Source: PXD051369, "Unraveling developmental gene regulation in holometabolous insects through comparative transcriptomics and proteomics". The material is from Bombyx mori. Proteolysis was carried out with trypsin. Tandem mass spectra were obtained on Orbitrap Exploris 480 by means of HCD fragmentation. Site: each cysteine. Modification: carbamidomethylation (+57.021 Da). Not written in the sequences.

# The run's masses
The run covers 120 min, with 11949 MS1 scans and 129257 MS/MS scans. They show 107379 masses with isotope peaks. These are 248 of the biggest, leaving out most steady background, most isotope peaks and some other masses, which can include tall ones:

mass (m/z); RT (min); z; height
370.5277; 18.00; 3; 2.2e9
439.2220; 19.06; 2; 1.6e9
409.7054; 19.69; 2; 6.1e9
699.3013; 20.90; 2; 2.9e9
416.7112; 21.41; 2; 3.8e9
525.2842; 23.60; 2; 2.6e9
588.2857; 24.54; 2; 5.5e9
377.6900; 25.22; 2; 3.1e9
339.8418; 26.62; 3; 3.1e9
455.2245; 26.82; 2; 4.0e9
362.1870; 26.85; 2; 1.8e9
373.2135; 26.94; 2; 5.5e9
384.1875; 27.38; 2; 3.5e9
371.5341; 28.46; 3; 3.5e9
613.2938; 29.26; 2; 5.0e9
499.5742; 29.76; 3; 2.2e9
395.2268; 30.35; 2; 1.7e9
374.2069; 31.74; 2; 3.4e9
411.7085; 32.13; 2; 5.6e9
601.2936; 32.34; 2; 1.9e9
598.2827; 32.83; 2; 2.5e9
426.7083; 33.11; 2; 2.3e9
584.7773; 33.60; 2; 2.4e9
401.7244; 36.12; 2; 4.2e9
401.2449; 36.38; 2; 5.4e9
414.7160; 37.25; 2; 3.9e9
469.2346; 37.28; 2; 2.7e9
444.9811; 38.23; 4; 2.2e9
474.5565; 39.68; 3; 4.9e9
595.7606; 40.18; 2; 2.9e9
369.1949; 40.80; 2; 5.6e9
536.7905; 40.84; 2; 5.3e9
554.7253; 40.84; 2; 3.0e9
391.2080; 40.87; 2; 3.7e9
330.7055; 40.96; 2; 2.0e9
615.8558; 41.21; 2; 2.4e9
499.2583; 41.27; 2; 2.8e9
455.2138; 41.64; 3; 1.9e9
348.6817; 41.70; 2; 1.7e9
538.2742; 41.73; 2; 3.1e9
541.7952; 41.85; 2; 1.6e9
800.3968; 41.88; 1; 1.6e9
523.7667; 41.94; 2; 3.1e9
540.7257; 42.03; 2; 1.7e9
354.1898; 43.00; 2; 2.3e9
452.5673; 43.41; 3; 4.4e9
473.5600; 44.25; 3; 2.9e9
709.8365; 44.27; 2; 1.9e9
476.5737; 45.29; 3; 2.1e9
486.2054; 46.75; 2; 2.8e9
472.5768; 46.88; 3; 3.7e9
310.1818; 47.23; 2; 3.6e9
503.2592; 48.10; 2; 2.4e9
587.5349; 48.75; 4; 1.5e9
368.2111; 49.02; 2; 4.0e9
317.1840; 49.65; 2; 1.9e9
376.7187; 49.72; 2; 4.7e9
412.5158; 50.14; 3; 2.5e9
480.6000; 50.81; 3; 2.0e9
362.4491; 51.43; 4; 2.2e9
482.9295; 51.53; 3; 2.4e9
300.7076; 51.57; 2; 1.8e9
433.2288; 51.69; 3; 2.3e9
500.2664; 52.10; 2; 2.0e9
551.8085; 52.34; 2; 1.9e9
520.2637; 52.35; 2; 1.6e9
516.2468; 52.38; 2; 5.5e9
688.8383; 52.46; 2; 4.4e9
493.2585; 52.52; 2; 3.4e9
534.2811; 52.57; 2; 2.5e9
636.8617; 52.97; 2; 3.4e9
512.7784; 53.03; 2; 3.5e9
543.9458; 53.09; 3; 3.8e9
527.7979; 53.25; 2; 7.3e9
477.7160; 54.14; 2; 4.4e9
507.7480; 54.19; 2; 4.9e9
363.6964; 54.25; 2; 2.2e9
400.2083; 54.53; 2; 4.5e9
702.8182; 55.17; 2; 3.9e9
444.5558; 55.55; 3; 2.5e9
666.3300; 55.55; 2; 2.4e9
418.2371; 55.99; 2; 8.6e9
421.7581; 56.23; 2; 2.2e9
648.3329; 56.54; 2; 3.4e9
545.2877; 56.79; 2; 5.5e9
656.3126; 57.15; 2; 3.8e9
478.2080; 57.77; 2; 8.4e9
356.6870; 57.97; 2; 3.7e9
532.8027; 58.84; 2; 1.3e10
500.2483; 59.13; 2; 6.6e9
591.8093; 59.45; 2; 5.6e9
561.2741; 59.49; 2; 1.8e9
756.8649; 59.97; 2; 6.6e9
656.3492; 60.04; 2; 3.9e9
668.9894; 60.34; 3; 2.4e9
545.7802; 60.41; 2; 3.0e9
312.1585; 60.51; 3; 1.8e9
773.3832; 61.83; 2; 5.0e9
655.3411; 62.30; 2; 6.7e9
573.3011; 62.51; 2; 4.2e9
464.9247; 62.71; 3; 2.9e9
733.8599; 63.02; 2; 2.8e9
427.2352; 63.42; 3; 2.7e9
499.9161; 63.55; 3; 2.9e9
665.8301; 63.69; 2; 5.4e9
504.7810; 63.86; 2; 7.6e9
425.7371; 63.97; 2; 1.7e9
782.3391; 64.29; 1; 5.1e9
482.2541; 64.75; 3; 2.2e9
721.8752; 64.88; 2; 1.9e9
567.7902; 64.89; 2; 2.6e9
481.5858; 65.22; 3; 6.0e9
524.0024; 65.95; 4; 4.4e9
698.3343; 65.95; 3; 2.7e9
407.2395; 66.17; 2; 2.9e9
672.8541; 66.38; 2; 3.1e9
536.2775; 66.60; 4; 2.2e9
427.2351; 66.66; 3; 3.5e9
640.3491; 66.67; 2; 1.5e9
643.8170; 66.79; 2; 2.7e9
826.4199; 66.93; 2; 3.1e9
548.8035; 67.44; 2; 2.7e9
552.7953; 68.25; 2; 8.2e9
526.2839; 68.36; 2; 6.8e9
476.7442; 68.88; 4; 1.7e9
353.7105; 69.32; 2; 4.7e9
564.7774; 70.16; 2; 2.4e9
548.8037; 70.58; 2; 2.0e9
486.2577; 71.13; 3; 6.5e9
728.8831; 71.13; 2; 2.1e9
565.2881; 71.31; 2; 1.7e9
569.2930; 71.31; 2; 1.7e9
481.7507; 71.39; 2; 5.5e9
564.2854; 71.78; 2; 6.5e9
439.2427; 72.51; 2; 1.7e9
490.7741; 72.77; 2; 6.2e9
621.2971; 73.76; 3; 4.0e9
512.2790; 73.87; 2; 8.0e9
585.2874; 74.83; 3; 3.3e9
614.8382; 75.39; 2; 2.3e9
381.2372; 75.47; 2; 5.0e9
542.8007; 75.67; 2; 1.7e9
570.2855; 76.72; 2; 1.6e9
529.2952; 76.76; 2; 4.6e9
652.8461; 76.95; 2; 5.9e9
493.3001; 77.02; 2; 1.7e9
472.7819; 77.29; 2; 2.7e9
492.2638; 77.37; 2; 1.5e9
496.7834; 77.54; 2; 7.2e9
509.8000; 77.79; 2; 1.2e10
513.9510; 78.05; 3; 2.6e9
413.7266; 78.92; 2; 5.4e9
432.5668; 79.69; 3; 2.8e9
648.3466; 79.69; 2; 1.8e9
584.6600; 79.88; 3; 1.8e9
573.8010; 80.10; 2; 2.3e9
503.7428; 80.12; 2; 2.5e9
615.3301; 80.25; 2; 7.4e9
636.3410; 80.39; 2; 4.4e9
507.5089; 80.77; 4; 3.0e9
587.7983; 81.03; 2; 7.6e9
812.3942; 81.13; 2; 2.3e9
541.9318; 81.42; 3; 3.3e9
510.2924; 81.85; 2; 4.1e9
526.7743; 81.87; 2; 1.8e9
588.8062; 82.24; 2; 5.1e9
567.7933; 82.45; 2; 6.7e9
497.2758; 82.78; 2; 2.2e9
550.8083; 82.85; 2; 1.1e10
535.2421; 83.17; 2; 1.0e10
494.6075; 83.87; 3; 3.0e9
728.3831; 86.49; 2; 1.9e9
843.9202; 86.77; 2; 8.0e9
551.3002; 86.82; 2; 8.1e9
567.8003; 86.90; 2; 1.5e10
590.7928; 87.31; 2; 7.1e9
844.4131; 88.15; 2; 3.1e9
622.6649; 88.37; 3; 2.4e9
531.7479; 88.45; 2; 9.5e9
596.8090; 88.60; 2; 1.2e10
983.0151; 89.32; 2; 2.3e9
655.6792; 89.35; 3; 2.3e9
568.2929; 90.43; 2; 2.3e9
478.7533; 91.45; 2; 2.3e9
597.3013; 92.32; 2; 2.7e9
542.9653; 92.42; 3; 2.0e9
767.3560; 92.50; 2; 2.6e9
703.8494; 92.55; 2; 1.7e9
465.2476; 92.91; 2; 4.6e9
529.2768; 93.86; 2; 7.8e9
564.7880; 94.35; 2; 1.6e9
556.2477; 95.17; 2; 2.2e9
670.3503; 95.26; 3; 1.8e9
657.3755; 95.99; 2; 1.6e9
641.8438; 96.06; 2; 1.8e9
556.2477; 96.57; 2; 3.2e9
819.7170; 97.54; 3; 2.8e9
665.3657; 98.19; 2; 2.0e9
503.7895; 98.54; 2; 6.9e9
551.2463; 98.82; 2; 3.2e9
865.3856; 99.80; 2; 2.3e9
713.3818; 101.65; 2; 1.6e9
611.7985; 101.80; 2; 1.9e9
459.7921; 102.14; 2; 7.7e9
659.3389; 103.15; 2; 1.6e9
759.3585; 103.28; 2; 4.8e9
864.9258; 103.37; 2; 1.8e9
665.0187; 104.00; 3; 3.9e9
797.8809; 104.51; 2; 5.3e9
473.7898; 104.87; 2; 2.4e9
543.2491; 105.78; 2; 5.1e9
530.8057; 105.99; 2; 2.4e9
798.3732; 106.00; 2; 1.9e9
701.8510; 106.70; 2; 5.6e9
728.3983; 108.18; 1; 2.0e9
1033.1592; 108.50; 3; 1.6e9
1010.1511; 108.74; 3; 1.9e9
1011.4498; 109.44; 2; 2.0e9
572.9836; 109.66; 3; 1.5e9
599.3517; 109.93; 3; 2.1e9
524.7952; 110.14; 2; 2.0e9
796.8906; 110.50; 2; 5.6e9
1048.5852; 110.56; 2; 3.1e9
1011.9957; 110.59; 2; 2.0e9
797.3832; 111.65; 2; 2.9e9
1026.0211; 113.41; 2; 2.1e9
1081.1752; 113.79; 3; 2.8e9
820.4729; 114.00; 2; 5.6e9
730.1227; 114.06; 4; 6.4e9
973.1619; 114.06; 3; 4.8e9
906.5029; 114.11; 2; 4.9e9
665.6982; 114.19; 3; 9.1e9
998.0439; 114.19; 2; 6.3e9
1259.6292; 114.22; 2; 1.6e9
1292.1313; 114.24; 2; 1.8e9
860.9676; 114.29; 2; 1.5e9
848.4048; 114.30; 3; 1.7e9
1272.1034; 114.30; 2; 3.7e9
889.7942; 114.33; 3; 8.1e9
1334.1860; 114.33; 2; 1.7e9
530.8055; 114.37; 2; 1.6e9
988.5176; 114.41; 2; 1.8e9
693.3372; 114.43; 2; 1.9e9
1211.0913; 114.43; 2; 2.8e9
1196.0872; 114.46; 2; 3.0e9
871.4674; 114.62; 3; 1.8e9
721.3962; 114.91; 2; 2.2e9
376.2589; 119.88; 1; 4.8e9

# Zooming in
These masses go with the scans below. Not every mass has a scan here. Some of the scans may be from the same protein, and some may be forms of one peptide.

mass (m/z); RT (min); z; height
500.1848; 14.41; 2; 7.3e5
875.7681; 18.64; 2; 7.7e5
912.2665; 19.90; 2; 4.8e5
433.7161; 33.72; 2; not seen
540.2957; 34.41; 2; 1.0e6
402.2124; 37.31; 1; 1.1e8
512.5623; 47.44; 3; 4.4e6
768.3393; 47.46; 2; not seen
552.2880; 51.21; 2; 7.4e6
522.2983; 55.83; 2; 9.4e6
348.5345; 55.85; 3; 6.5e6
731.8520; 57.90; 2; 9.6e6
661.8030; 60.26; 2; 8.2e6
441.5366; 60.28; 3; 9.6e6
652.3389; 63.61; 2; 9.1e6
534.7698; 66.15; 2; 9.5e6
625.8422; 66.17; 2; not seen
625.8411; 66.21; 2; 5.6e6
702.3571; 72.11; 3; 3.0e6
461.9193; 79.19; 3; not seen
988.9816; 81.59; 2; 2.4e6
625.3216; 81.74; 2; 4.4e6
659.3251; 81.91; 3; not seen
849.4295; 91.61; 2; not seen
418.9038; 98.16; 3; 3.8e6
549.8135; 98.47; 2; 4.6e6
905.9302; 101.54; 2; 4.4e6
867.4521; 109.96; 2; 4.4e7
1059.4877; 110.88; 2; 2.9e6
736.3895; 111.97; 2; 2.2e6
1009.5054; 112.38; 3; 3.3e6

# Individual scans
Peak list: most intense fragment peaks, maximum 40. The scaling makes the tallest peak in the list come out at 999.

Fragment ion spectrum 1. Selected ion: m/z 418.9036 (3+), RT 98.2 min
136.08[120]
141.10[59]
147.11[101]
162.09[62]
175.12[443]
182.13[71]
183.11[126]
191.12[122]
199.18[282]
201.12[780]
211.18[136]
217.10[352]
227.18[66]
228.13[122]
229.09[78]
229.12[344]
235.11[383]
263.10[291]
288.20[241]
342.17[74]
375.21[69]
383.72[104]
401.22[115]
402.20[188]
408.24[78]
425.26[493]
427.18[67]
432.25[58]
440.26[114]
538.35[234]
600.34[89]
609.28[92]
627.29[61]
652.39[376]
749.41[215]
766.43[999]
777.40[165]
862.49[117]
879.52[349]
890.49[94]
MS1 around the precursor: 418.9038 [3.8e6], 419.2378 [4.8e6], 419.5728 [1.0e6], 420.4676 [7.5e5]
Candidate peptides:
1. FDLLNNLHLR: 0.99
Protein: Uncharacterized protein (A0A8R2C967)
Ions assigned: y(1) at 175.12, y(2) at 288.20, y(3) at 425.26, y(4) at 538.35, y(5) at 652.39, y(6) at 766.43, y(6)^2 at 383.72, y(7) at 879.52, y(7)^2 at 440.26, b(2) at 263.10, y(3)-17 at 408.24, y(6)-17 at 749.41, y(6)-17^2 at 375.21, y(7)-17 at 862.49, a(2) at 235.11, internal LL-28 at 199.18, internal DL-28 at 201.12, internal LL at 227.18, internal LN at 228.13, internal NN at 229.09, internal DL at 229.12

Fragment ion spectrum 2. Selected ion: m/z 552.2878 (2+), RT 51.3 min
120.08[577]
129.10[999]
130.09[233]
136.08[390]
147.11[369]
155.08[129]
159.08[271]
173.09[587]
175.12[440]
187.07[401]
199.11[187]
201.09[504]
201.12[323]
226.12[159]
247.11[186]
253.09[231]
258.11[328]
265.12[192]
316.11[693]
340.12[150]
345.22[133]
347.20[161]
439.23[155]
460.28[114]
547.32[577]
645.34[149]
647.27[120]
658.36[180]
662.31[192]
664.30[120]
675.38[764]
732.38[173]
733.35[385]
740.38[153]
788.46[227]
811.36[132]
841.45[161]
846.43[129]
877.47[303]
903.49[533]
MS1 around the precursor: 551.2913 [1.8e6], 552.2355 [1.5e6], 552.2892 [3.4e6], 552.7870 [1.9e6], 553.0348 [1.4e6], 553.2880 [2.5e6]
Candidate peptides:
1. AEDIQSIATR: 0.99
Protein: Uncharacterized protein (101742613, A0A8R2AQY0)
Ions assigned: y(1) at 175.12, y(3) at 347.20, y(5) at 547.32, y(6) at 675.38, y(7) at 788.46, y(8) at 903.49, b(2) at 201.09, b(3) at 316.11, y(6)-17 at 658.36, a(2) at 173.09

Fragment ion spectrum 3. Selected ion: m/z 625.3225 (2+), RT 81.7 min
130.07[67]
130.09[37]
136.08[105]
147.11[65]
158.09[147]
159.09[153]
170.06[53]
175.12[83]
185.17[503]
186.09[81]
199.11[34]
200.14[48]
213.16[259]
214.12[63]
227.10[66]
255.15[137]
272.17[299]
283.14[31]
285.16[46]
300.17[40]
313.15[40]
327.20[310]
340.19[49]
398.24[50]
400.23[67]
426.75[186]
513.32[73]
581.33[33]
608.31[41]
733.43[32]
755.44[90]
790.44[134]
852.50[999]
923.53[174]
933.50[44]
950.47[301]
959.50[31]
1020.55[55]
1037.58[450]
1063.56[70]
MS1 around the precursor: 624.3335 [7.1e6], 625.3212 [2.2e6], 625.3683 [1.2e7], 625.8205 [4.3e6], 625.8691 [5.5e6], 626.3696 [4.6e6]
Candidate peptides:
1. WLCGGSLITSR: 0.99
Protein: CLIP domain-containing serine protease (692435, A0A8R2G7X5)
Ions assigned: y(1) at 175.12, y(7) at 733.43, y(8) at 790.44, y(9) at 950.47, y(10) at 1063.56, b(2) at 300.17, y(1)-17 at 158.09, a(2) at 272.17, imm. W at 159.09
Likely interfering peptide: LVNAPELLQPR, charge 2, m/z 625.37; its peaks: b(2) at 213.16, b(3) at 327.20, b(4) at 398.24, y(3) at 400.23, y(4) at 513.32, y(6) at 755.44, y(7) at 852.50, y(8) at 923.53, y(9) at 1037.58

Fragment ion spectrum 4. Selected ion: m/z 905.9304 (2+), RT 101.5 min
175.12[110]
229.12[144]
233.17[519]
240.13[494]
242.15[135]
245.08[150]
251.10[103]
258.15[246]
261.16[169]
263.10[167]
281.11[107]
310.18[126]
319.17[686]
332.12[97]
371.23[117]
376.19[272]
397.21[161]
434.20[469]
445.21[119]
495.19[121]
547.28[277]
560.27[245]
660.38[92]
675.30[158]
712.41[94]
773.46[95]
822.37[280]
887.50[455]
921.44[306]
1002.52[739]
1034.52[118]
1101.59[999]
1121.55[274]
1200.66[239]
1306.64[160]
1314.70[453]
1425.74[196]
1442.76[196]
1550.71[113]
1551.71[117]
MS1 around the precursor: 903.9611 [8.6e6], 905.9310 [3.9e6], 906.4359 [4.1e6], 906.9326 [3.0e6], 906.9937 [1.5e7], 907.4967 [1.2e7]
Candidate peptides:
1. LFDEGQSIVFDYSYK: 0.99
Protein: Microvitellogenin-like (A0A8R2C9P5)
Ions assigned: y(2) at 310.18, y(3) at 397.21, y(4) at 560.27, y(5) at 675.30, y(6) at 822.37, y(7) at 921.44, y(8) at 1034.52, y(9) at 1121.55, y(11) at 1306.64, y(13) at 1550.71, b(2) at 261.16, b(3) at 376.19, a(2) at 233.17, y(13) isotope at 1551.71

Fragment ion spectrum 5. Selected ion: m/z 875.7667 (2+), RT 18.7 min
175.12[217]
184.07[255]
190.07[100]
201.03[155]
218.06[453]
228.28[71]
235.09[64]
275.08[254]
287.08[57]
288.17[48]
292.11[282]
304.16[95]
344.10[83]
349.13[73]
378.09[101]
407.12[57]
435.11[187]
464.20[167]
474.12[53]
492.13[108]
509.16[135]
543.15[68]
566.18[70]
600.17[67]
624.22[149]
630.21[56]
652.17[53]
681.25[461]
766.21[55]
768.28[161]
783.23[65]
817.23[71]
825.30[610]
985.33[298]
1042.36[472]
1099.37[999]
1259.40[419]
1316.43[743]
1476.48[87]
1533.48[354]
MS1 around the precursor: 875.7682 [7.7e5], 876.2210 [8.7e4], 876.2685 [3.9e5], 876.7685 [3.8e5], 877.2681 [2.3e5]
Candidate peptides:
1. GCGCGCGGCGSGCCER: 0.99
Protein: a variant or close relative of Chorion HcB (BmCho-65, A0A0K2S2W0)
Ions assigned: y(1) at 175.12, y(2) at 304.16, y(3) at 464.20, y(4) at 624.22, y(5) at 681.25, y(6) at 768.28, y(7) at 825.30, y(8) at 985.33, y(9) at 1042.36, y(10) at 1099.37, y(11) at 1259.40, y(11)^2 at 630.21, y(12) at 1316.43, y(14) at 1533.48, b(2) at 218.06, b(3) at 275.08, b(4) at 435.11, b(5) at 492.13, b(6) at 652.17, b(8) at 766.21, b(5)-18 at 474.12, a(2) at 190.07, a(4) at 407.12

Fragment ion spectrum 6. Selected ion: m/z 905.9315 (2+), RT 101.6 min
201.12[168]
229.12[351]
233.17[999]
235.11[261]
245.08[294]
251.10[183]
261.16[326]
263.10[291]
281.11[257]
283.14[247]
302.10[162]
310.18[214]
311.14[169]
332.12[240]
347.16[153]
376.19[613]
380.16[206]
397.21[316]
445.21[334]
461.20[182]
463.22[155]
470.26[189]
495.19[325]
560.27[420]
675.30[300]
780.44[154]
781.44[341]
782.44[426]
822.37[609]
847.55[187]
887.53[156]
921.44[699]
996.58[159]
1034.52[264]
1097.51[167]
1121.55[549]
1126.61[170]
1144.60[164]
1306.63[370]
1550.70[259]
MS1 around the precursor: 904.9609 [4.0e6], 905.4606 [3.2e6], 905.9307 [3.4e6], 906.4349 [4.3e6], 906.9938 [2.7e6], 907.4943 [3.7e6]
The same precursor as scan 4 and at about the same time. Shared peaks include that scan's y(4), y(5), y(6), y(7), y(8), y(9), y(11) and y(13).
Candidate peptides:
1. LFDEGQSIVFDYSYK: 0.99
Protein: Microvitellogenin-like (A0A8R2C9P5)
Ions assigned: y(2) at 310.18, y(3) at 397.21, y(4) at 560.27, y(5) at 675.30, y(6) at 822.37, y(7) at 921.44, y(8) at 1034.52, y(9) at 1121.55, y(11) at 1306.63, y(13) at 1550.70, b(2) at 261.16, b(3) at 376.19, a(2) at 233.17, internal SI at 201.12, internal FD-28 at 235.11, internal DE at 245.08, internal YS at 251.10, internal FD at 263.10, internal DEG at 302.10

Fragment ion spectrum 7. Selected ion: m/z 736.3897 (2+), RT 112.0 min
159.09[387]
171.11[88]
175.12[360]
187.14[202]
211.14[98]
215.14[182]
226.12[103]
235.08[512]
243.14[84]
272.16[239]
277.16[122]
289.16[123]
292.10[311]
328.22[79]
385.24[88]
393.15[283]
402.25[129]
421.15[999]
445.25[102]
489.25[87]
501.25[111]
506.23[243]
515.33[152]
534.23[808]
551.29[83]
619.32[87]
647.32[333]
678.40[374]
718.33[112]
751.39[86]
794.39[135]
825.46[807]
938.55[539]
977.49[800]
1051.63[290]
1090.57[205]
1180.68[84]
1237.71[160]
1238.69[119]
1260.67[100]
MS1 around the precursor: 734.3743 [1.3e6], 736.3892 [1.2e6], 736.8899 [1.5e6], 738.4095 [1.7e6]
Candidate peptides:
1. HN[Ammonia-loss]GELLFYIINR: 0.75
2. something else: 0.25
Protein: Microvitellogenin-like (A0A8R2C9P5), if the peptide is right
Ions assigned: y(1) at 175.12, y(2) at 289.16, y(3) at 402.25, y(4) at 515.33, y(5) at 678.40, y(6) at 825.46, y(7) at 938.55, y(8) at 1051.63, y(9) at 1180.68, y(10) at 1237.71, b(2) at 235.08, b(3) at 292.10, b(4) at 421.15, b(5) at 534.23, b(6) at 647.32, b(7) at 794.39, a(4) at 393.15, a(5) at 506.23, a(6) at 619.32, internal EL-28 at 215.14, internal EL at 243.14, internal YI at 277.16

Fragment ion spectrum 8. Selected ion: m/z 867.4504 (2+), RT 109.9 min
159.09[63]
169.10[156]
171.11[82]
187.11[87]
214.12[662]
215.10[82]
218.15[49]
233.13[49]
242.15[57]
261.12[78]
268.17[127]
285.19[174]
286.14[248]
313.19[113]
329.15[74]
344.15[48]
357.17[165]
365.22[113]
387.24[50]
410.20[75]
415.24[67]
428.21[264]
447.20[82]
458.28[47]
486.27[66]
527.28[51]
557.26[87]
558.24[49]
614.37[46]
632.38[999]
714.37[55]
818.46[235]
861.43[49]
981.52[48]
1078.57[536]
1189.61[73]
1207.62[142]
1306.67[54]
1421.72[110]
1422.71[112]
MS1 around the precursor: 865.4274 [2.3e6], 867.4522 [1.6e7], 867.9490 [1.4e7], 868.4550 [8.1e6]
Candidate peptides:
1. AAAVDVEPYWPGLFAK: 0.99
Protein: Large ribosomal subunit protein P1 (RpP1, Q5UAU0)
Ions assigned: y(2) at 218.15, y(3) at 365.22, y(6) at 632.38, y(7) at 818.46, y(8) at 981.52, y(9) at 1078.57, y(10) at 1207.62, y(11) at 1306.67, y(12) at 1421.72, b(3) at 214.12, b(4) at 313.19, b(5) at 428.21, b(6) at 527.28, y(10)-18 at 1189.61, b(5)-18 at 410.20, a(4) at 285.19, internal AV at 171.11, internal VD-28 at 187.11, internal VD at 215.10, internal PY-28 at 233.13, internal AAV at 242.15, internal PY at 261.12, internal PGL at 268.17, internal AVD at 286.14, internal DVE at 344.15, internal AAVD at 357.17, internal PYW at 447.20, internal PGLFA at 486.27, internal PYWPGL at 714.37, imm. W at 159.09

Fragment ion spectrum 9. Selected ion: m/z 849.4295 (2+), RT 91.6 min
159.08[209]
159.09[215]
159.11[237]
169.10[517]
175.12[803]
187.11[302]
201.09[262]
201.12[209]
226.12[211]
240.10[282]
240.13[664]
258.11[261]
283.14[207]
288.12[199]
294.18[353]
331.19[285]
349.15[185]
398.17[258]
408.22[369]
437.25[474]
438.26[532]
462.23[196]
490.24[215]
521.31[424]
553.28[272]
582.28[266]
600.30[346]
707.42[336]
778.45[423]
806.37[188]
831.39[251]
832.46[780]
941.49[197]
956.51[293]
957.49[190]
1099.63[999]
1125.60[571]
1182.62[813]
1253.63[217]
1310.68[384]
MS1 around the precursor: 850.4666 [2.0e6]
Candidate peptides:
1. VSAEGAGPSYASVLNFK with an M+1 precursor: 0.99
Protein: HTH La-type RNA-binding domain-containing protein (A0A8R2R0S6)
Ions assigned: y(2) at 294.18, y(3) at 408.22, y(4) at 521.31, y(6) at 707.42, y(7) at 778.45, y(8) at 941.49, y(10) at 1125.60, y(11) at 1182.62, y(12) at 1253.63, y(13) at 1310.68, b(2) at 187.11, b(2)-18 at 169.10, b(3)-18 at 240.13, a(2) at 159.11, internal SA at 159.08, internal AE at 201.09, internal AGP at 226.12, internal GAGP at 283.14, internal SAE at 288.12

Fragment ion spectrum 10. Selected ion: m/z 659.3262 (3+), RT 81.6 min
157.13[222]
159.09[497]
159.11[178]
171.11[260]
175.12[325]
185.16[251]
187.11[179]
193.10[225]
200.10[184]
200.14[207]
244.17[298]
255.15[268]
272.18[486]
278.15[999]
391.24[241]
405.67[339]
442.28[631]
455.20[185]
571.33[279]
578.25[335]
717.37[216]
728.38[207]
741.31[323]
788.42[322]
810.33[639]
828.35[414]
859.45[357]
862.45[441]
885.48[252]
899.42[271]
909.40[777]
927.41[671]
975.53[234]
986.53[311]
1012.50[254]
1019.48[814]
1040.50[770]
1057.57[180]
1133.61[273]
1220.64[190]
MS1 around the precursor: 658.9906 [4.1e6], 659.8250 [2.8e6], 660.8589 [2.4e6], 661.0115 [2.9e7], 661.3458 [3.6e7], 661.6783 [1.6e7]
Candidate peptides:
1. AACDTSLAQATSNLEPIGR with an M+1 precursor: 0.90
Protein: Heterotrimeric guanine nucleotide-binding protein beta subunit (733012, Q1HPN1)
Ions assigned: y(1) at 175.12, y(4) at 442.28, y(5) at 571.33, y(8) at 885.48, y(9) at 986.53, y(10) at 1057.57

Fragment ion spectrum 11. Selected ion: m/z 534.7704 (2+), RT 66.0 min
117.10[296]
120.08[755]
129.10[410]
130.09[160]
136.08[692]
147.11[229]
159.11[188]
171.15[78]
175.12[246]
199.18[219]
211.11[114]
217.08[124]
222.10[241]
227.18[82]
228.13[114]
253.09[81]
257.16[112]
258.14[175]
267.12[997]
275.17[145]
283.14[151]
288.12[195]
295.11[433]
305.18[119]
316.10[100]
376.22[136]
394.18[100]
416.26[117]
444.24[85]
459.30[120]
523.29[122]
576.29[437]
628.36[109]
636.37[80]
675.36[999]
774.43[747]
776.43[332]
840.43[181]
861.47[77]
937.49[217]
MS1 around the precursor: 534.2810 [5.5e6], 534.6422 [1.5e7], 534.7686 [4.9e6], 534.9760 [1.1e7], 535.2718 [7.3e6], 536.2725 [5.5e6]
Candidate peptides:
1. MYVVCGAIR: 0.99
Protein: Small ribosomal subunit protein eS21 (RpS21, Q6PUF8)
Ions assigned: y(1) at 175.12, y(4) at 416.26, y(5) at 576.29, y(6) at 675.36, y(7) at 774.43, y(8) at 937.49, b(2) at 295.11, b(3) at 394.18, a(2) at 267.12, imm. Y at 136.08
Likely interfering peptide: VQGM[Oxidation]LFAGTK, charge 2, m/z 534.28; its peaks: y(1) at 147.11, b(2) at 228.13, y(3) at 305.18, y(4) at 376.22, y(5) at 523.29, y(6) at 636.37, y(8) at 840.43

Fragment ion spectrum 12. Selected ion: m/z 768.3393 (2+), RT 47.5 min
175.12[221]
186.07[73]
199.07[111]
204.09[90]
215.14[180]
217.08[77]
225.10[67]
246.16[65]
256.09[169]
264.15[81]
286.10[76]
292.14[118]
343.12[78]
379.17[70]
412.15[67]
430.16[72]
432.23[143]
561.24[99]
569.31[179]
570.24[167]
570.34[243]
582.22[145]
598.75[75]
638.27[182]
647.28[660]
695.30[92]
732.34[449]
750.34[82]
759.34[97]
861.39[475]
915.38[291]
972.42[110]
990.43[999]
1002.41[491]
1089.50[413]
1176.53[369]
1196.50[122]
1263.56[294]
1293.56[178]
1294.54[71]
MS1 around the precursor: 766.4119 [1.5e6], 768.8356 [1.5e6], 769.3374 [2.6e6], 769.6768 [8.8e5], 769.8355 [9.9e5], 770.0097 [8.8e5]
Candidate peptides:
1. ELPGHSGYLSCCR: 0.99
Protein: Heterotrimeric guanine nucleotide-binding protein beta subunit (733012, Q1HPN1)
Ions assigned: y(1) at 175.12, y(4) at 582.22, y(5) at 695.30, y(7) at 915.38, y(8) at 1002.41, y(9)^2 at 570.24, y(10) at 1196.50, y(10)^2 at 598.75, y(11) at 1293.56, y(11)^2 at 647.28, y(9)-18^2 at 561.24, y(11)-18^2 at 638.27, a(2) at 215.14, parent-18^2 at 759.34, internal PGH at 292.14, internal PGHS at 379.17
Likely interfering peptide: GSESSVEEGNEWAR, charge 2, m/z 768.83; its peaks: y(2) at 246.16, y(3) at 432.23, y(6) at 732.34, y(7) at 861.39, y(8) at 990.43, y(9) at 1089.50, y(10) at 1176.53, y(11) at 1263.56

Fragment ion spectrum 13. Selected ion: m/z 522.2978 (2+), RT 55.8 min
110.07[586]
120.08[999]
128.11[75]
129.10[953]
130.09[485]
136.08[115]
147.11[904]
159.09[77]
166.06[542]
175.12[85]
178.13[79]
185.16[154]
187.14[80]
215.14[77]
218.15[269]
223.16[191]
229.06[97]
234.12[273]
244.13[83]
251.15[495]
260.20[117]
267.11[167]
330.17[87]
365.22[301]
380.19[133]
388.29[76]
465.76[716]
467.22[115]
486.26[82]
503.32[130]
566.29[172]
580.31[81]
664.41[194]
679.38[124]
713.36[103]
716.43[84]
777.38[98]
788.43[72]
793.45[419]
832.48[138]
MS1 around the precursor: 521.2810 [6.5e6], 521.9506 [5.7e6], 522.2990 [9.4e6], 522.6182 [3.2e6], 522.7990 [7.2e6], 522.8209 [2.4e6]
Candidate peptides:
1. IHESLVFAK: 0.99
Protein: Microvitellogenin-like (A0A8R2C9P5)
Ions assigned: y(1) at 147.11, y(2) at 218.15, y(3) at 365.22, y(6) at 664.41, y(7) at 793.45, y(8)^2 at 465.76, b(2) at 251.15, b(3) at 380.19, b(4) at 467.22, b(5) at 580.31, b(6) at 679.38, y(1)-18 at 129.10, y(1)-17 at 130.09, a(2) at 223.16, internal HE at 267.11, internal ESL at 330.17, imm. H at 110.07, imm. F at 120.08

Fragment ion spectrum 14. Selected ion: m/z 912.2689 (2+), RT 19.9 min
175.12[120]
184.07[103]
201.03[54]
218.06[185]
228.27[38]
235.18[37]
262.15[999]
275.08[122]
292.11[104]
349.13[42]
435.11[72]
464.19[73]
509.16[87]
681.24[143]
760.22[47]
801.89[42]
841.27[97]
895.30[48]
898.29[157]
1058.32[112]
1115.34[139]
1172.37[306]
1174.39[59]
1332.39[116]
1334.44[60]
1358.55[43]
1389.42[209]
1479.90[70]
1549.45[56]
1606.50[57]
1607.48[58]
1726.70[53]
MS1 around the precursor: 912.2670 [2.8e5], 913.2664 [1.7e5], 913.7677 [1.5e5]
Candidate peptides:
1. GCGCGCGGCGCGCCER: 0.99
Protein: Chorion HcB (BmCho-65, A0A0K2S2W0)
Ions assigned: y(1) at 175.12, y(3) at 464.19, y(5) at 681.24, y(6) at 841.27, y(7) at 898.29, y(8) at 1058.32, y(9) at 1115.34, y(10) at 1172.37, y(11) at 1332.39, y(12) at 1389.42, y(13) at 1549.45, b(2) at 218.06, b(3) at 275.08, b(4) at 435.11

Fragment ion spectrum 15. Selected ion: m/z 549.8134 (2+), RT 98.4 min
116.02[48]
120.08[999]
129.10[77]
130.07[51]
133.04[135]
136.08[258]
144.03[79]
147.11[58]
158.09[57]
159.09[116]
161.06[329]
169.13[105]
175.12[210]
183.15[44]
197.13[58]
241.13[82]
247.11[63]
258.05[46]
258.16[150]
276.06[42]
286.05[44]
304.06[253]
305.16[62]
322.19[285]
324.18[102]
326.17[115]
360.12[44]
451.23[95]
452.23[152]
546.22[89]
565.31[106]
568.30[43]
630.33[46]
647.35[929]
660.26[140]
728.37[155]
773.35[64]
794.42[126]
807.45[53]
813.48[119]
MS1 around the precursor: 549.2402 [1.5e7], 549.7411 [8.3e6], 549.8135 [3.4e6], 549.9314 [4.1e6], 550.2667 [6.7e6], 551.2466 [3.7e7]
Candidate peptides:
1. WVPLDIEVK: 0.90
Protein: HTH La-type RNA-binding domain-containing protein (A0A8R2R0S6)
Ions assigned: y(1) at 147.11, y(7) at 813.48, y(1)-18 at 129.10, a(2) at 258.16, imm. W at 159.09

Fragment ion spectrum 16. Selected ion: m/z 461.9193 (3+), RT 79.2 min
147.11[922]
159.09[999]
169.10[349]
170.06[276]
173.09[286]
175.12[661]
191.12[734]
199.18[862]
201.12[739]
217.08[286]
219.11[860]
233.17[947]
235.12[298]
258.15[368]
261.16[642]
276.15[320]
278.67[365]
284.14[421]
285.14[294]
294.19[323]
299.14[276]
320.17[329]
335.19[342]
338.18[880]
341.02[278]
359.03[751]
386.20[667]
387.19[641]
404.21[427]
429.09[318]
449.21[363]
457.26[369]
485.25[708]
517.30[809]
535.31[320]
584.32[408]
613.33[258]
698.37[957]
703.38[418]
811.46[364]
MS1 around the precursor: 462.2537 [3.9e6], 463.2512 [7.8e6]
Candidate peptides:
1. VTHFVPWIQEK: 0.99
Protein: CLIP domain-containing serine protease (692435, A0A8R2G7X5)
Ions assigned: y(1) at 147.11, y(2) at 276.15, y(3) at 404.21, y(4) at 517.30, y(5) at 703.38, b(2) at 201.12, b(3) at 338.18, b(4) at 485.25, b(5) at 584.32, y(2)-18 at 258.15, y(3)-18 at 386.20, y(3)-17 at 387.19, b(3)-18 at 320.17, a(4) at 457.26, internal PW at 284.14, imm. W at 159.09

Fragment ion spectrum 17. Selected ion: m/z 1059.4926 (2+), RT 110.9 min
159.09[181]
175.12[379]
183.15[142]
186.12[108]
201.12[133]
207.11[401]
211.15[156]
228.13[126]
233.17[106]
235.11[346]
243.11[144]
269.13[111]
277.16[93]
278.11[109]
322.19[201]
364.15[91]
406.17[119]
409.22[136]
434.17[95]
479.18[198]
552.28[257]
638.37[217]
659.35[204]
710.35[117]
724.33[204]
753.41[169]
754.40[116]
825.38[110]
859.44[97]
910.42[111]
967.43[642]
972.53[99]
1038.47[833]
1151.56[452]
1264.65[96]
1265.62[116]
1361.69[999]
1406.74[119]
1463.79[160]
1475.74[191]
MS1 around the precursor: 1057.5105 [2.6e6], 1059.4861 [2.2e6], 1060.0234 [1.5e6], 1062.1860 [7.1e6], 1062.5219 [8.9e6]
Candidate peptides:
1. SFEDYNPIIAGWGDTEFR with an M+1 precursor: 0.90
Protein: CLIP domain-containing serine protease (692435, A0A8R2G7X5)
Ions assigned: y(1) at 175.12, y(2) at 322.19, y(4) at 552.28, y(6) at 724.33, y(7) at 910.42, y(8) at 967.43, y(9) at 1038.47, y(10) at 1151.56, y(11) at 1264.65, y(12) at 1361.69, y(13) at 1475.74, b(2) at 235.11, b(3) at 364.15, b(4) at 479.18, a(2) at 207.11, internal PI-28 at 183.15, internal PI at 211.15, internal YN at 278.11, internal PIIAGW at 638.37, imm. W at 159.09

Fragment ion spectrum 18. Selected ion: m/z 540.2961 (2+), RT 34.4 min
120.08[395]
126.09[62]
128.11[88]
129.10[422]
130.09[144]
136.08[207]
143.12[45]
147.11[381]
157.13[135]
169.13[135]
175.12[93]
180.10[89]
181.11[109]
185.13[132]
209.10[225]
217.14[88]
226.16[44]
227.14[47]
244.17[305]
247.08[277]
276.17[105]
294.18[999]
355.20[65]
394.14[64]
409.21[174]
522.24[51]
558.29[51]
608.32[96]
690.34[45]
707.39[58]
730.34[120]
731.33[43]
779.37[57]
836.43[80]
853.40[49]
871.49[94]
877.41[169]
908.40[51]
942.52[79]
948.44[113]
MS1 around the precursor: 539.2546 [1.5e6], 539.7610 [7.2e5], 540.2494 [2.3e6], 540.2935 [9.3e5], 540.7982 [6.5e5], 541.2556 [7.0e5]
Candidate peptides:
1. HASALQVEPK: 0.99
Protein: HTH La-type RNA-binding domain-containing protein (A0A8R2R0S6)
Ions assigned: y(1) at 147.11, y(2) at 244.17, y(8) at 871.49, y(9) at 942.52, b(2) at 209.10, b(6) at 608.32, b(7) at 707.39, b(8) at 836.43, y(1)-18 at 129.10, y(1)-17 at 130.09, y(2)-18 at 226.16, y(2)-17 at 227.14, y(3)-18 at 355.20, a(2) at 181.11

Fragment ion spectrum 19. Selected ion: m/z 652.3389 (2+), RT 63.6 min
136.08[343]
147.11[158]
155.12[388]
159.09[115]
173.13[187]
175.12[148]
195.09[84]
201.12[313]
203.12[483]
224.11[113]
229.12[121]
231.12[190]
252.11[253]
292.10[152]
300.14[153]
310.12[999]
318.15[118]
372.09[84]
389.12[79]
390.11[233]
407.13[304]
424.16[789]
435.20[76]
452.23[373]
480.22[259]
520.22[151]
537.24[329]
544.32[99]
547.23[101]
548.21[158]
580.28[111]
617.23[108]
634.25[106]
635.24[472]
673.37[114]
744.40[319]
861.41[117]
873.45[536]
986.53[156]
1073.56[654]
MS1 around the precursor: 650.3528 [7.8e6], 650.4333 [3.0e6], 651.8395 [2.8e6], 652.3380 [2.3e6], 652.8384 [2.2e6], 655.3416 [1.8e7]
Candidate peptides:
1. VMSIEAEQLQR: 0.99
Protein: N-acetyl-glucosamine-6-phosphate isomerase (692994, Q2F5I1)
Ions assigned: y(1) at 175.12, y(4) at 544.32, y(5) at 673.37, y(6) at 744.40, y(7) at 873.45, y(8) at 986.53, y(9) at 1073.56, b(2) at 231.12, b(3) at 318.15, b(3)-18 at 300.14, a(2) at 203.12

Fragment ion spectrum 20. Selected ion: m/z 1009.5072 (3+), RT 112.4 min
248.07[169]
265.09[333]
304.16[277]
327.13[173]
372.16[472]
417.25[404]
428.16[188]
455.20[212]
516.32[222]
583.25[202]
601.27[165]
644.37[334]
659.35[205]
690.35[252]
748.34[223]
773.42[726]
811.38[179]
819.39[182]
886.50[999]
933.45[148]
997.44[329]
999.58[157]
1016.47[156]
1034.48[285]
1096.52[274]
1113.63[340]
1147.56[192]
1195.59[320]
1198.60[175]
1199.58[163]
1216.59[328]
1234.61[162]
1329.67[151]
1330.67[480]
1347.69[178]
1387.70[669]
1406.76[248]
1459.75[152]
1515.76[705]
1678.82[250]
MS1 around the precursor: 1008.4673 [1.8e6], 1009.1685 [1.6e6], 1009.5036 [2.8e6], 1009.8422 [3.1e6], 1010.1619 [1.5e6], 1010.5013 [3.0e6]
Candidate peptides:
1. KFDEAVENTISLYGAGGCNIIEQVIER with an M+1 precursor: 0.99
Protein: Microvitellogenin-like (A0A8R2C9P5)
Ions assigned: y(2) at 304.16, y(3) at 417.25, y(4) at 516.32, y(5) at 644.37, y(6) at 773.42, y(7) at 886.50, y(8) at 999.58, y(9) at 1113.63, y(11) at 1330.67, y(12) at 1387.70, y(14) at 1515.76, y(15) at 1678.82, b(6) at 690.35, b(7) at 819.39, b(9) at 1034.48, b(10) at 1147.56, b(11) at 1234.61, b(12) at 1347.69, b(9)-18 at 1016.47, b(11)-18 at 1216.59, b(12)-18 at 1329.67, b(15)-17^2 at 811.38

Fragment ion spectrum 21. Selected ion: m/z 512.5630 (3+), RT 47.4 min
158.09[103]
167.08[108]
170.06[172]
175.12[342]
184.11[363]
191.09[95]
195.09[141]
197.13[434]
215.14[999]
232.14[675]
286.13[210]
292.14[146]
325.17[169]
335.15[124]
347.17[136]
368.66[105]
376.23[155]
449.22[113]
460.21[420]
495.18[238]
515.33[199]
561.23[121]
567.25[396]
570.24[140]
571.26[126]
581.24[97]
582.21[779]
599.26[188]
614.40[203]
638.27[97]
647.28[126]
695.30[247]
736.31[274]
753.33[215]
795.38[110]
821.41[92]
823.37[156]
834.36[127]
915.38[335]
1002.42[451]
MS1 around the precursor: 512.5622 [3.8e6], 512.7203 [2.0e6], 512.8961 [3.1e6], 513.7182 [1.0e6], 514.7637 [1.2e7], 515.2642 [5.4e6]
Same neutral mass as scan 12, in a different charge state and at about the same time. Recurring here: scan 12's y(1), y(4), y(5), y(7), y(8), y(9)^2 and y(11)^2.
Candidate peptides:
1. ELPGHSGYLSCCR: 0.99
Protein: Heterotrimeric guanine nucleotide-binding protein beta subunit (733012, Q1HPN1)
Ions assigned: y(1) at 175.12, y(2) at 335.15, y(3) at 495.18, y(4) at 582.21, y(5) at 695.30, y(7) at 915.38, y(8) at 1002.42, y(9)^2 at 570.24, y(11)^2 at 647.28, y(1)-17 at 158.09, y(9)-18^2 at 561.23, y(11)-18^2 at 638.27, b(8)-18 at 823.37, a(2) at 215.14, internal GH at 195.09, internal PGH at 292.14, internal PGHSGY at 599.26

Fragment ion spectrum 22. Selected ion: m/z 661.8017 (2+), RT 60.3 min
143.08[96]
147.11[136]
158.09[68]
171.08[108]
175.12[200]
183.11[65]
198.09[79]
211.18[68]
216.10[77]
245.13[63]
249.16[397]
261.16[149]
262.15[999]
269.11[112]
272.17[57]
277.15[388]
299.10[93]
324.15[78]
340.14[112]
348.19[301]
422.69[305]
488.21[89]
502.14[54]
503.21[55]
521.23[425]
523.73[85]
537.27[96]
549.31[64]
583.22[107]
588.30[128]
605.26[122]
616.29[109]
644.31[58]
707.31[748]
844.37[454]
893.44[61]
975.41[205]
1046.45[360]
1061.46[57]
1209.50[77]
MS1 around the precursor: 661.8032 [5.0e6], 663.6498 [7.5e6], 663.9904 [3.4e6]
Candidate peptides:
1. IYAMHWGSDSR: 0.99
Protein: Heterotrimeric guanine nucleotide-binding protein beta subunit (733012, Q1HPN1)
Ions assigned: y(1) at 175.12, y(2) at 262.15, y(5) at 521.23, y(6) at 707.31, y(7) at 844.37, y(7)^2 at 422.69, y(8) at 975.41, y(8)^2 at 488.21, y(9) at 1046.45, y(9)^2 at 523.73, y(10)^2 at 605.26, b(2) at 277.15, b(3) at 348.19, b(5) at 616.29, b(9) at 1061.46, y(1)-17 at 158.09, y(2)-17 at 245.13, a(2) at 249.16, internal MH at 269.11, internal HW at 324.15, internal AMH at 340.14, internal YAMH at 503.21

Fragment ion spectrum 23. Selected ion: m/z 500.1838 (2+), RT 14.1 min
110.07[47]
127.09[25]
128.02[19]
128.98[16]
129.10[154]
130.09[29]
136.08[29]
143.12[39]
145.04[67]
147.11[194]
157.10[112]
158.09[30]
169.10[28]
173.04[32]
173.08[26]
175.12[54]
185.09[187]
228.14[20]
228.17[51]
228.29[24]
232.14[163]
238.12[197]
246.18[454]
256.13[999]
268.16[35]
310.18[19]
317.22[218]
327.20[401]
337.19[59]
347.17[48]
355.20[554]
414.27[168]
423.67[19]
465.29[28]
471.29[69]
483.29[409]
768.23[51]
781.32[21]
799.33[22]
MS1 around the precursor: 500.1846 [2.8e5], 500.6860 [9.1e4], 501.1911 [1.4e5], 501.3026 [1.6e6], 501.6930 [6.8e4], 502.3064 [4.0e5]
Candidate peptides: unknown

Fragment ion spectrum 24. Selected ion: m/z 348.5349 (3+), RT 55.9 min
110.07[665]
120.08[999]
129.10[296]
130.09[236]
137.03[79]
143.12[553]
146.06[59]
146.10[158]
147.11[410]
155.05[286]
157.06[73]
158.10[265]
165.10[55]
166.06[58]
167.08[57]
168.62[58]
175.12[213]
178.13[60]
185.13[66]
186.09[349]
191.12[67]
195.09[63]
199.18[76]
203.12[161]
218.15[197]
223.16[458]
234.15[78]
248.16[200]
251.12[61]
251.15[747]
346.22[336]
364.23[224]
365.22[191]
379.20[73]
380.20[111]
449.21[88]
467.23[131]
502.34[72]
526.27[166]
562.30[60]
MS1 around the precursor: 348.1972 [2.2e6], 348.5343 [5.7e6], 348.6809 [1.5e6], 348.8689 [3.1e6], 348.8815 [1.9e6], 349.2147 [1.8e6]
Same neutral mass as scan 13, at another charge and at about the same time. The peaks in common include scan 13's b(2), b(3), b(4), y(1), y(2) and y(3).
Candidate peptides:
1. IHESLVFAK: 0.99
Protein: Microvitellogenin-like (A0A8R2C9P5)
Ions assigned: y(1) at 147.11, y(2) at 218.15, y(3) at 365.22, b(2) at 251.15, b(3) at 380.20, b(4) at 467.23, y(1)-18 at 129.10, y(1)-17 at 130.09, b(4)-18 at 449.21, b(5)-18 at 562.30, a(2) at 223.16, imm. H at 110.07, imm. F at 120.08

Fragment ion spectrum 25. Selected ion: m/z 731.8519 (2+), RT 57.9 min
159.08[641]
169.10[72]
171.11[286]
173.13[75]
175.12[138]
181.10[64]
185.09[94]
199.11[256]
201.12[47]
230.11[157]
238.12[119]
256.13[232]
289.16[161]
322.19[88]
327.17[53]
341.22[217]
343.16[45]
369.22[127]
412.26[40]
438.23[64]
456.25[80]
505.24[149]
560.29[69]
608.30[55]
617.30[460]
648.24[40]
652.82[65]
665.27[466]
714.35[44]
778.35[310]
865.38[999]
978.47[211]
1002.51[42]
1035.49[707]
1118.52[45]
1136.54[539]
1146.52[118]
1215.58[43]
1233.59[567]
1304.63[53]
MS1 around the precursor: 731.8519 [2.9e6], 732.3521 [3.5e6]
Candidate peptides:
1. SAAPTGLSICSENR: 0.99
Protein: Chorion HcB (BmCho-65, A0A0K2S2W0)
Ions assigned: y(1) at 175.12, y(2) at 289.16, y(4) at 505.24, y(5) at 665.27, y(6) at 778.35, y(7) at 865.38, y(8) at 978.47, y(9) at 1035.49, y(10) at 1136.54, y(11) at 1233.59, y(11)^2 at 617.30, y(12) at 1304.63, y(12)^2 at 652.82, b(2) at 159.08, b(3) at 230.11, b(4) at 327.17, y(5)-17 at 648.24, y(10)-18 at 1118.52, y(11)-18 at 1215.58, y(11)-18^2 at 608.30, internal AP at 169.10, internal GL at 171.11, internal LS-28 at 173.13, internal PT-18 at 181.10, internal PT at 199.11, internal LS at 201.12, internal PTG-18 at 238.12, internal PTG at 256.13, internal PTGL at 369.22, internal PTGLS at 456.25

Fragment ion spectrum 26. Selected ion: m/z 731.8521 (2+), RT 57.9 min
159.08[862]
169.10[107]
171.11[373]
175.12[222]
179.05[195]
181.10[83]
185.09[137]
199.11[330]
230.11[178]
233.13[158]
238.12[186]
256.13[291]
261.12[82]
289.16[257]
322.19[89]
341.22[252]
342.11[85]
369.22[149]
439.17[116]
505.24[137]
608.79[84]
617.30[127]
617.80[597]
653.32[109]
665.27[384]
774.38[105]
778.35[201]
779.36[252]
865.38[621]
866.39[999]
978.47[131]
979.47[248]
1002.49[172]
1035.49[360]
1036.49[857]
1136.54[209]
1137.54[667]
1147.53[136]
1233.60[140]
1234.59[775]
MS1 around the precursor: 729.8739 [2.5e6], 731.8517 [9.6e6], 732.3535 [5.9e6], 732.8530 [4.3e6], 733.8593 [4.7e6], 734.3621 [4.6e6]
Same precursor as scan 25 and at about the same time. Shared peaks include scan 25's y(5), y(6), y(7), y(8), y(9), y(10), y(11) and y(11)^2.
Candidate peptides:
1. SAAPTGLSICSENR: 0.99
Protein: Chorion HcB (BmCho-65, A0A0K2S2W0)
Ions assigned: y(1) at 175.12, y(2) at 289.16, y(4) at 505.24, y(5) at 665.27, y(6) at 778.35, y(7) at 865.38, y(8) at 978.47, y(9) at 1035.49, y(10) at 1136.54, y(11) at 1233.60, y(11)^2 at 617.30, b(2) at 159.08, b(3) at 230.11, internal PTG-18 at 238.12, internal PTG at 256.13, internal PTGL at 369.22

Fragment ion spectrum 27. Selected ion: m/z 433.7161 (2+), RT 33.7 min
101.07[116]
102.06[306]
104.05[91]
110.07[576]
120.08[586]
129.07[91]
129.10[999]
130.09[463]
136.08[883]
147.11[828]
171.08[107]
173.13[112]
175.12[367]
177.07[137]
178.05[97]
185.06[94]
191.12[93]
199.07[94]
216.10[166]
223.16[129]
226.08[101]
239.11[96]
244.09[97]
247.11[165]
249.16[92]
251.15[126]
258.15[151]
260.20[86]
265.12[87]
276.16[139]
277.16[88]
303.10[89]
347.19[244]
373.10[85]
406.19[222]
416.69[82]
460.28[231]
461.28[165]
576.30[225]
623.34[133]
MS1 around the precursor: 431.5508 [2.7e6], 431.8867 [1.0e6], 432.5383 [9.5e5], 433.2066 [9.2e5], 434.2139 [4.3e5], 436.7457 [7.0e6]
Candidate peptides:
1. NEYLAEK: 0.95
Protein: NADH dehydrogenase [ubiquinone] 1 subunit C2 (A0A8R2M092)
Ions assigned: y(1) at 147.11, y(2) at 276.16, y(3) at 347.19, y(4) at 460.28, y(5) at 623.34, b(2) at 244.09, y(1)-18 at 129.10, y(1)-17 at 130.09, y(2)-18 at 258.15, b(2)-18 at 226.08, a(2) at 216.10, imm. E at 102.06, imm. Y at 136.08

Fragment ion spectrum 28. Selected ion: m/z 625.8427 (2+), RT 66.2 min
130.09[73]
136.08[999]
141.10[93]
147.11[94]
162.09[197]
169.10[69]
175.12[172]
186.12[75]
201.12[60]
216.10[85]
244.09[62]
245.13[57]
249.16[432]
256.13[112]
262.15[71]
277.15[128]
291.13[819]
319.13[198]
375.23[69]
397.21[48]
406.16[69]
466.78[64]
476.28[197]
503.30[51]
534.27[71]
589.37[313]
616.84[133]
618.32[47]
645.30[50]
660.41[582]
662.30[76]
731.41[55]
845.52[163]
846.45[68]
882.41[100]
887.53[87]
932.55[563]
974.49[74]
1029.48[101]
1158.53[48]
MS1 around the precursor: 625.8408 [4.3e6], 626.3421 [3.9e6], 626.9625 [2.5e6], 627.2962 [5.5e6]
Candidate peptides:
1. SPEFTVLTSLR with an M+1 precursor: 0.35
2. SPYLVSQTSLR: 0.25
3. something else: 0.40
The evidence is split between these peptides.
Ions assigned under the best match: y(1) at 175.12, y(3) at 375.23, y(4) at 476.28, y(5) at 589.37, parent-17^2 at 616.84

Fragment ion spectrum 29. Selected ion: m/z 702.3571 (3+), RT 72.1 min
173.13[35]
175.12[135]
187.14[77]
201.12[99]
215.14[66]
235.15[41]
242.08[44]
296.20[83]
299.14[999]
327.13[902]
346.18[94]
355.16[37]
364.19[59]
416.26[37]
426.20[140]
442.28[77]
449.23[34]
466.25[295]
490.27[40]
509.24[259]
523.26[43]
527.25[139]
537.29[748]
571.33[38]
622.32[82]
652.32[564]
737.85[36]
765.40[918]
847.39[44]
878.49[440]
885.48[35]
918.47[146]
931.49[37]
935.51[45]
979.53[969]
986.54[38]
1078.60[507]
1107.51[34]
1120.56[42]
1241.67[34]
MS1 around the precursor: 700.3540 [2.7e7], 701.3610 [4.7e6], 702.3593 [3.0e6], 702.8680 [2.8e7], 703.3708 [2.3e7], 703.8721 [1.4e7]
Candidate peptides:
1. KAACDTSLAQATSNLEPIGR with an M+2 precursor: 0.65
2. something else: 0.35
Protein: Heterotrimeric guanine nucleotide-binding protein beta subunit (733012, Q1HPN1), if the peptide is right
Ions assigned: y(1) at 175.12, y(4) at 442.28, y(5) at 571.33, y(8) at 885.48, y(9) at 986.54, b(8) at 847.39

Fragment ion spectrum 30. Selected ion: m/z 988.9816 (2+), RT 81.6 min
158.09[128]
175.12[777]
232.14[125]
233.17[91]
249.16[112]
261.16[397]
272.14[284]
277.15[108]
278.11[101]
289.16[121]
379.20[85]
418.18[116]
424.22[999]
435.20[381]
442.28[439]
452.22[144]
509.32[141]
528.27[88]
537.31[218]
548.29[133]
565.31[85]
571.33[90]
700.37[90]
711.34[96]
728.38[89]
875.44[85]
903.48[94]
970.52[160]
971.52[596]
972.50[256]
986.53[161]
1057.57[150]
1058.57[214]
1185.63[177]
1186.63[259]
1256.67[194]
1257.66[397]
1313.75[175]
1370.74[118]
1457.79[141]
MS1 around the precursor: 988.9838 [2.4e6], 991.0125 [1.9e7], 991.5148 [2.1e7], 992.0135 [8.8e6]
Candidate peptides:
1. AACDTSLAQATSNLEPIGR with an M+2 precursor: 0.70
2. AACDTSLAQ[Deamidated]ATSNLEPIGR with an M+1 precursor: 0.20
A deamidated peptide is hard to tell from a heavier isotope of the unmodified one.
Protein: Heterotrimeric guanine nucleotide-binding protein beta subunit (733012, Q1HPN1)
Ions assigned under the best match: y(1) at 175.12, y(2) at 232.14, y(4) at 442.28, y(5) at 571.33, y(9) at 986.53, y(10) at 1057.57, y(11) at 1185.63, y(12) at 1256.67, y(1)-17 at 158.09, y(10) isotope at 1058.57, y(11) isotope at 1186.63, y(12) isotope at 1257.66

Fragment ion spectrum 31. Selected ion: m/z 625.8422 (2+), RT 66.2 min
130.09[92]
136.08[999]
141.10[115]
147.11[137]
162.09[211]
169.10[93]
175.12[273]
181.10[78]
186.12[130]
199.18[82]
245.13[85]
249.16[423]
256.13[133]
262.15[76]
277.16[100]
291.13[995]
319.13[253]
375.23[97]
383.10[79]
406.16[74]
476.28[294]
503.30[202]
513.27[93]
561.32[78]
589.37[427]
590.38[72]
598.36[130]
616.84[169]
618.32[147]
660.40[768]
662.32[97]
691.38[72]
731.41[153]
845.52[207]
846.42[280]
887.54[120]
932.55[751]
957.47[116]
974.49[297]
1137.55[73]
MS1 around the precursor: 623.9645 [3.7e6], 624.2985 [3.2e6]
Candidate peptides:
1. SPYLVSQTSLR: 0.85
2. something else: 0.15
Protein: 1-phosphatidylinositol 4-kinase (A0A8R2R4Y4)
Ions assigned: y(1) at 175.12, y(3) at 375.23, y(4) at 476.28, y(6) at 691.38, parent-18^2 at 616.84, imm. Y at 136.08

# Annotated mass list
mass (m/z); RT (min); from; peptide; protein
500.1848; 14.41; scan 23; unlabelled; -
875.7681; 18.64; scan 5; GCGCGCGGCGSGCCER; a variant or close relative of BmCho-65
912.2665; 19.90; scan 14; GCGCGCGGCGCGCCER; BmCho-65
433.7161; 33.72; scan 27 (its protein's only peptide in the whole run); NEYLAEK; NADH dehydrogenase [ubiquinone] 1 subunit C2 (A0A8R2M092) (rests on one peptide)
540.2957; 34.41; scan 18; HASALQVEPK; HTH La-type RNA-binding domain-containing protein (A0A8R2R0S6)
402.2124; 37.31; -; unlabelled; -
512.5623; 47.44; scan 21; ELPGHSGYLSCCR; Heterotrimeric guanine nucleotide-binding protein beta subunit (Q1HPN1)
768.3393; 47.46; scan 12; ELPGHSGYLSCCR; Heterotrimeric guanine nucleotide-binding protein beta subunit (Q1HPN1)
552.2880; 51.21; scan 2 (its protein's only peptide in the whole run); AEDIQSIATR; Uncharacterized protein (A0A8R2AQY0) (rests on one peptide)
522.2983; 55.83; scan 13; IHESLVFAK; Microvitellogenin-like (A0A8R2C9P5)
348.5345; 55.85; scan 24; IHESLVFAK; Microvitellogenin-like (A0A8R2C9P5)
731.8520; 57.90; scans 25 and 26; SAAPTGLSICSENR; BmCho-65
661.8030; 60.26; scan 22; IYAMHWGSDSR; Heterotrimeric guanine nucleotide-binding protein beta subunit (Q1HPN1)
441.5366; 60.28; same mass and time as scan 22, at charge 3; IYAMHWGSDSR; Heterotrimeric guanine nucleotide-binding protein beta subunit (Q1HPN1)
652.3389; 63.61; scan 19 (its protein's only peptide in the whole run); VMSIEAEQLQR; N-acetyl-glucosamine-6-phosphate isomerase (Q2F5I1) (rests on one peptide)
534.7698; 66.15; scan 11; MYVVCGAIR; RpS21
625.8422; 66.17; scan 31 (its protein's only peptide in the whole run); SPYLVSQTSLR; 1-phosphatidylinositol 4-kinase (A0A8R2R4Y4) (rests on one peptide)
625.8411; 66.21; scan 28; SPEFTVLTSLR with an M+1 precursor (only a guess); -
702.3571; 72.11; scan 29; KAACDTSLAQATSNLEPIGR with an M+2 precursor (uncertain); Heterotrimeric guanine nucleotide-binding protein beta subunit (Q1HPN1), if the peptide is right
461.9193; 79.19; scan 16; VTHFVPWIQEK; CLIP domain-containing serine protease (A0A8R2G7X5)
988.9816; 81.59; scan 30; AACDTSLAQATSNLEPIGR with an M+2 precursor (uncertain); Heterotrimeric guanine nucleotide-binding protein beta subunit (Q1HPN1)
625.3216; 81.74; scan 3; WLCGGSLITSR; CLIP domain-containing serine protease (A0A8R2G7X5)
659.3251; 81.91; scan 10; AACDTSLAQATSNLEPIGR with an M+1 precursor; Heterotrimeric guanine nucleotide-binding protein beta subunit (Q1HPN1)
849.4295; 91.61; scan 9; VSAEGAGPSYASVLNFK with an M+1 precursor; HTH La-type RNA-binding domain-containing protein (A0A8R2R0S6)
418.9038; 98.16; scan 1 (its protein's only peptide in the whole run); FDLLNNLHLR; Uncharacterized protein (A0A8R2C967) (rests on one peptide)
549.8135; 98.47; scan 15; WVPLDIEVK; HTH La-type RNA-binding domain-containing protein (A0A8R2R0S6)
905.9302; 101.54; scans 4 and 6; LFDEGQSIVFDYSYK; Microvitellogenin-like (A0A8R2C9P5)
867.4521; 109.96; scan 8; AAAVDVEPYWPGLFAK; RpP1
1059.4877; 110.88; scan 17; SFEDYNPIIAGWGDTEFR with an M+1 precursor; CLIP domain-containing serine protease (A0A8R2G7X5)
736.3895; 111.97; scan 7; HN[Ammonia-loss]GELLFYIINR (uncertain); Microvitellogenin-like (A0A8R2C9P5), if the peptide is right
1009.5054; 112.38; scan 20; KFDEAVENTISLYGAGGCNIIEQVIER with an M+1 precursor; Microvitellogenin-like (A0A8R2C9P5)

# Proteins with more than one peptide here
- Scans 3, 16 and 17: 3 peptides of CLIP domain-containing serine protease (692435, A0A8R2G7X5). These scans cover residues 370-380, 468-485 and 580-590 of its 595 residues.
- Scans 4, 6, 13, 20 and 24: 3 peptides of Microvitellogenin-like (A0A8R2C9P5). These scans cover residues 84-125 and 145-153 of its 300 residues. Scan 7 may belong here too.
- Scans 5, 14, 25 and 26: 3 peptides of Chorion HcB (BmCho-65, A0A0K2S2W0) or of its close relatives.
- Scans 9, 15 and 18: 3 peptides of HTH La-type RNA-binding domain-containing protein (A0A8R2R0S6). These scans cover residues 5-21, 273-281 and 1137-1146 of its 1263 residues.
- Scans 10, 12, 21, 22 and 30: 3 peptides of Heterotrimeric guanine nucleotide-binding protein beta subunit (733012, Q1HPN1). These scans cover residues 24-42, 58-68 and 138-150 of its 340 residues. Scan 29 may belong here too.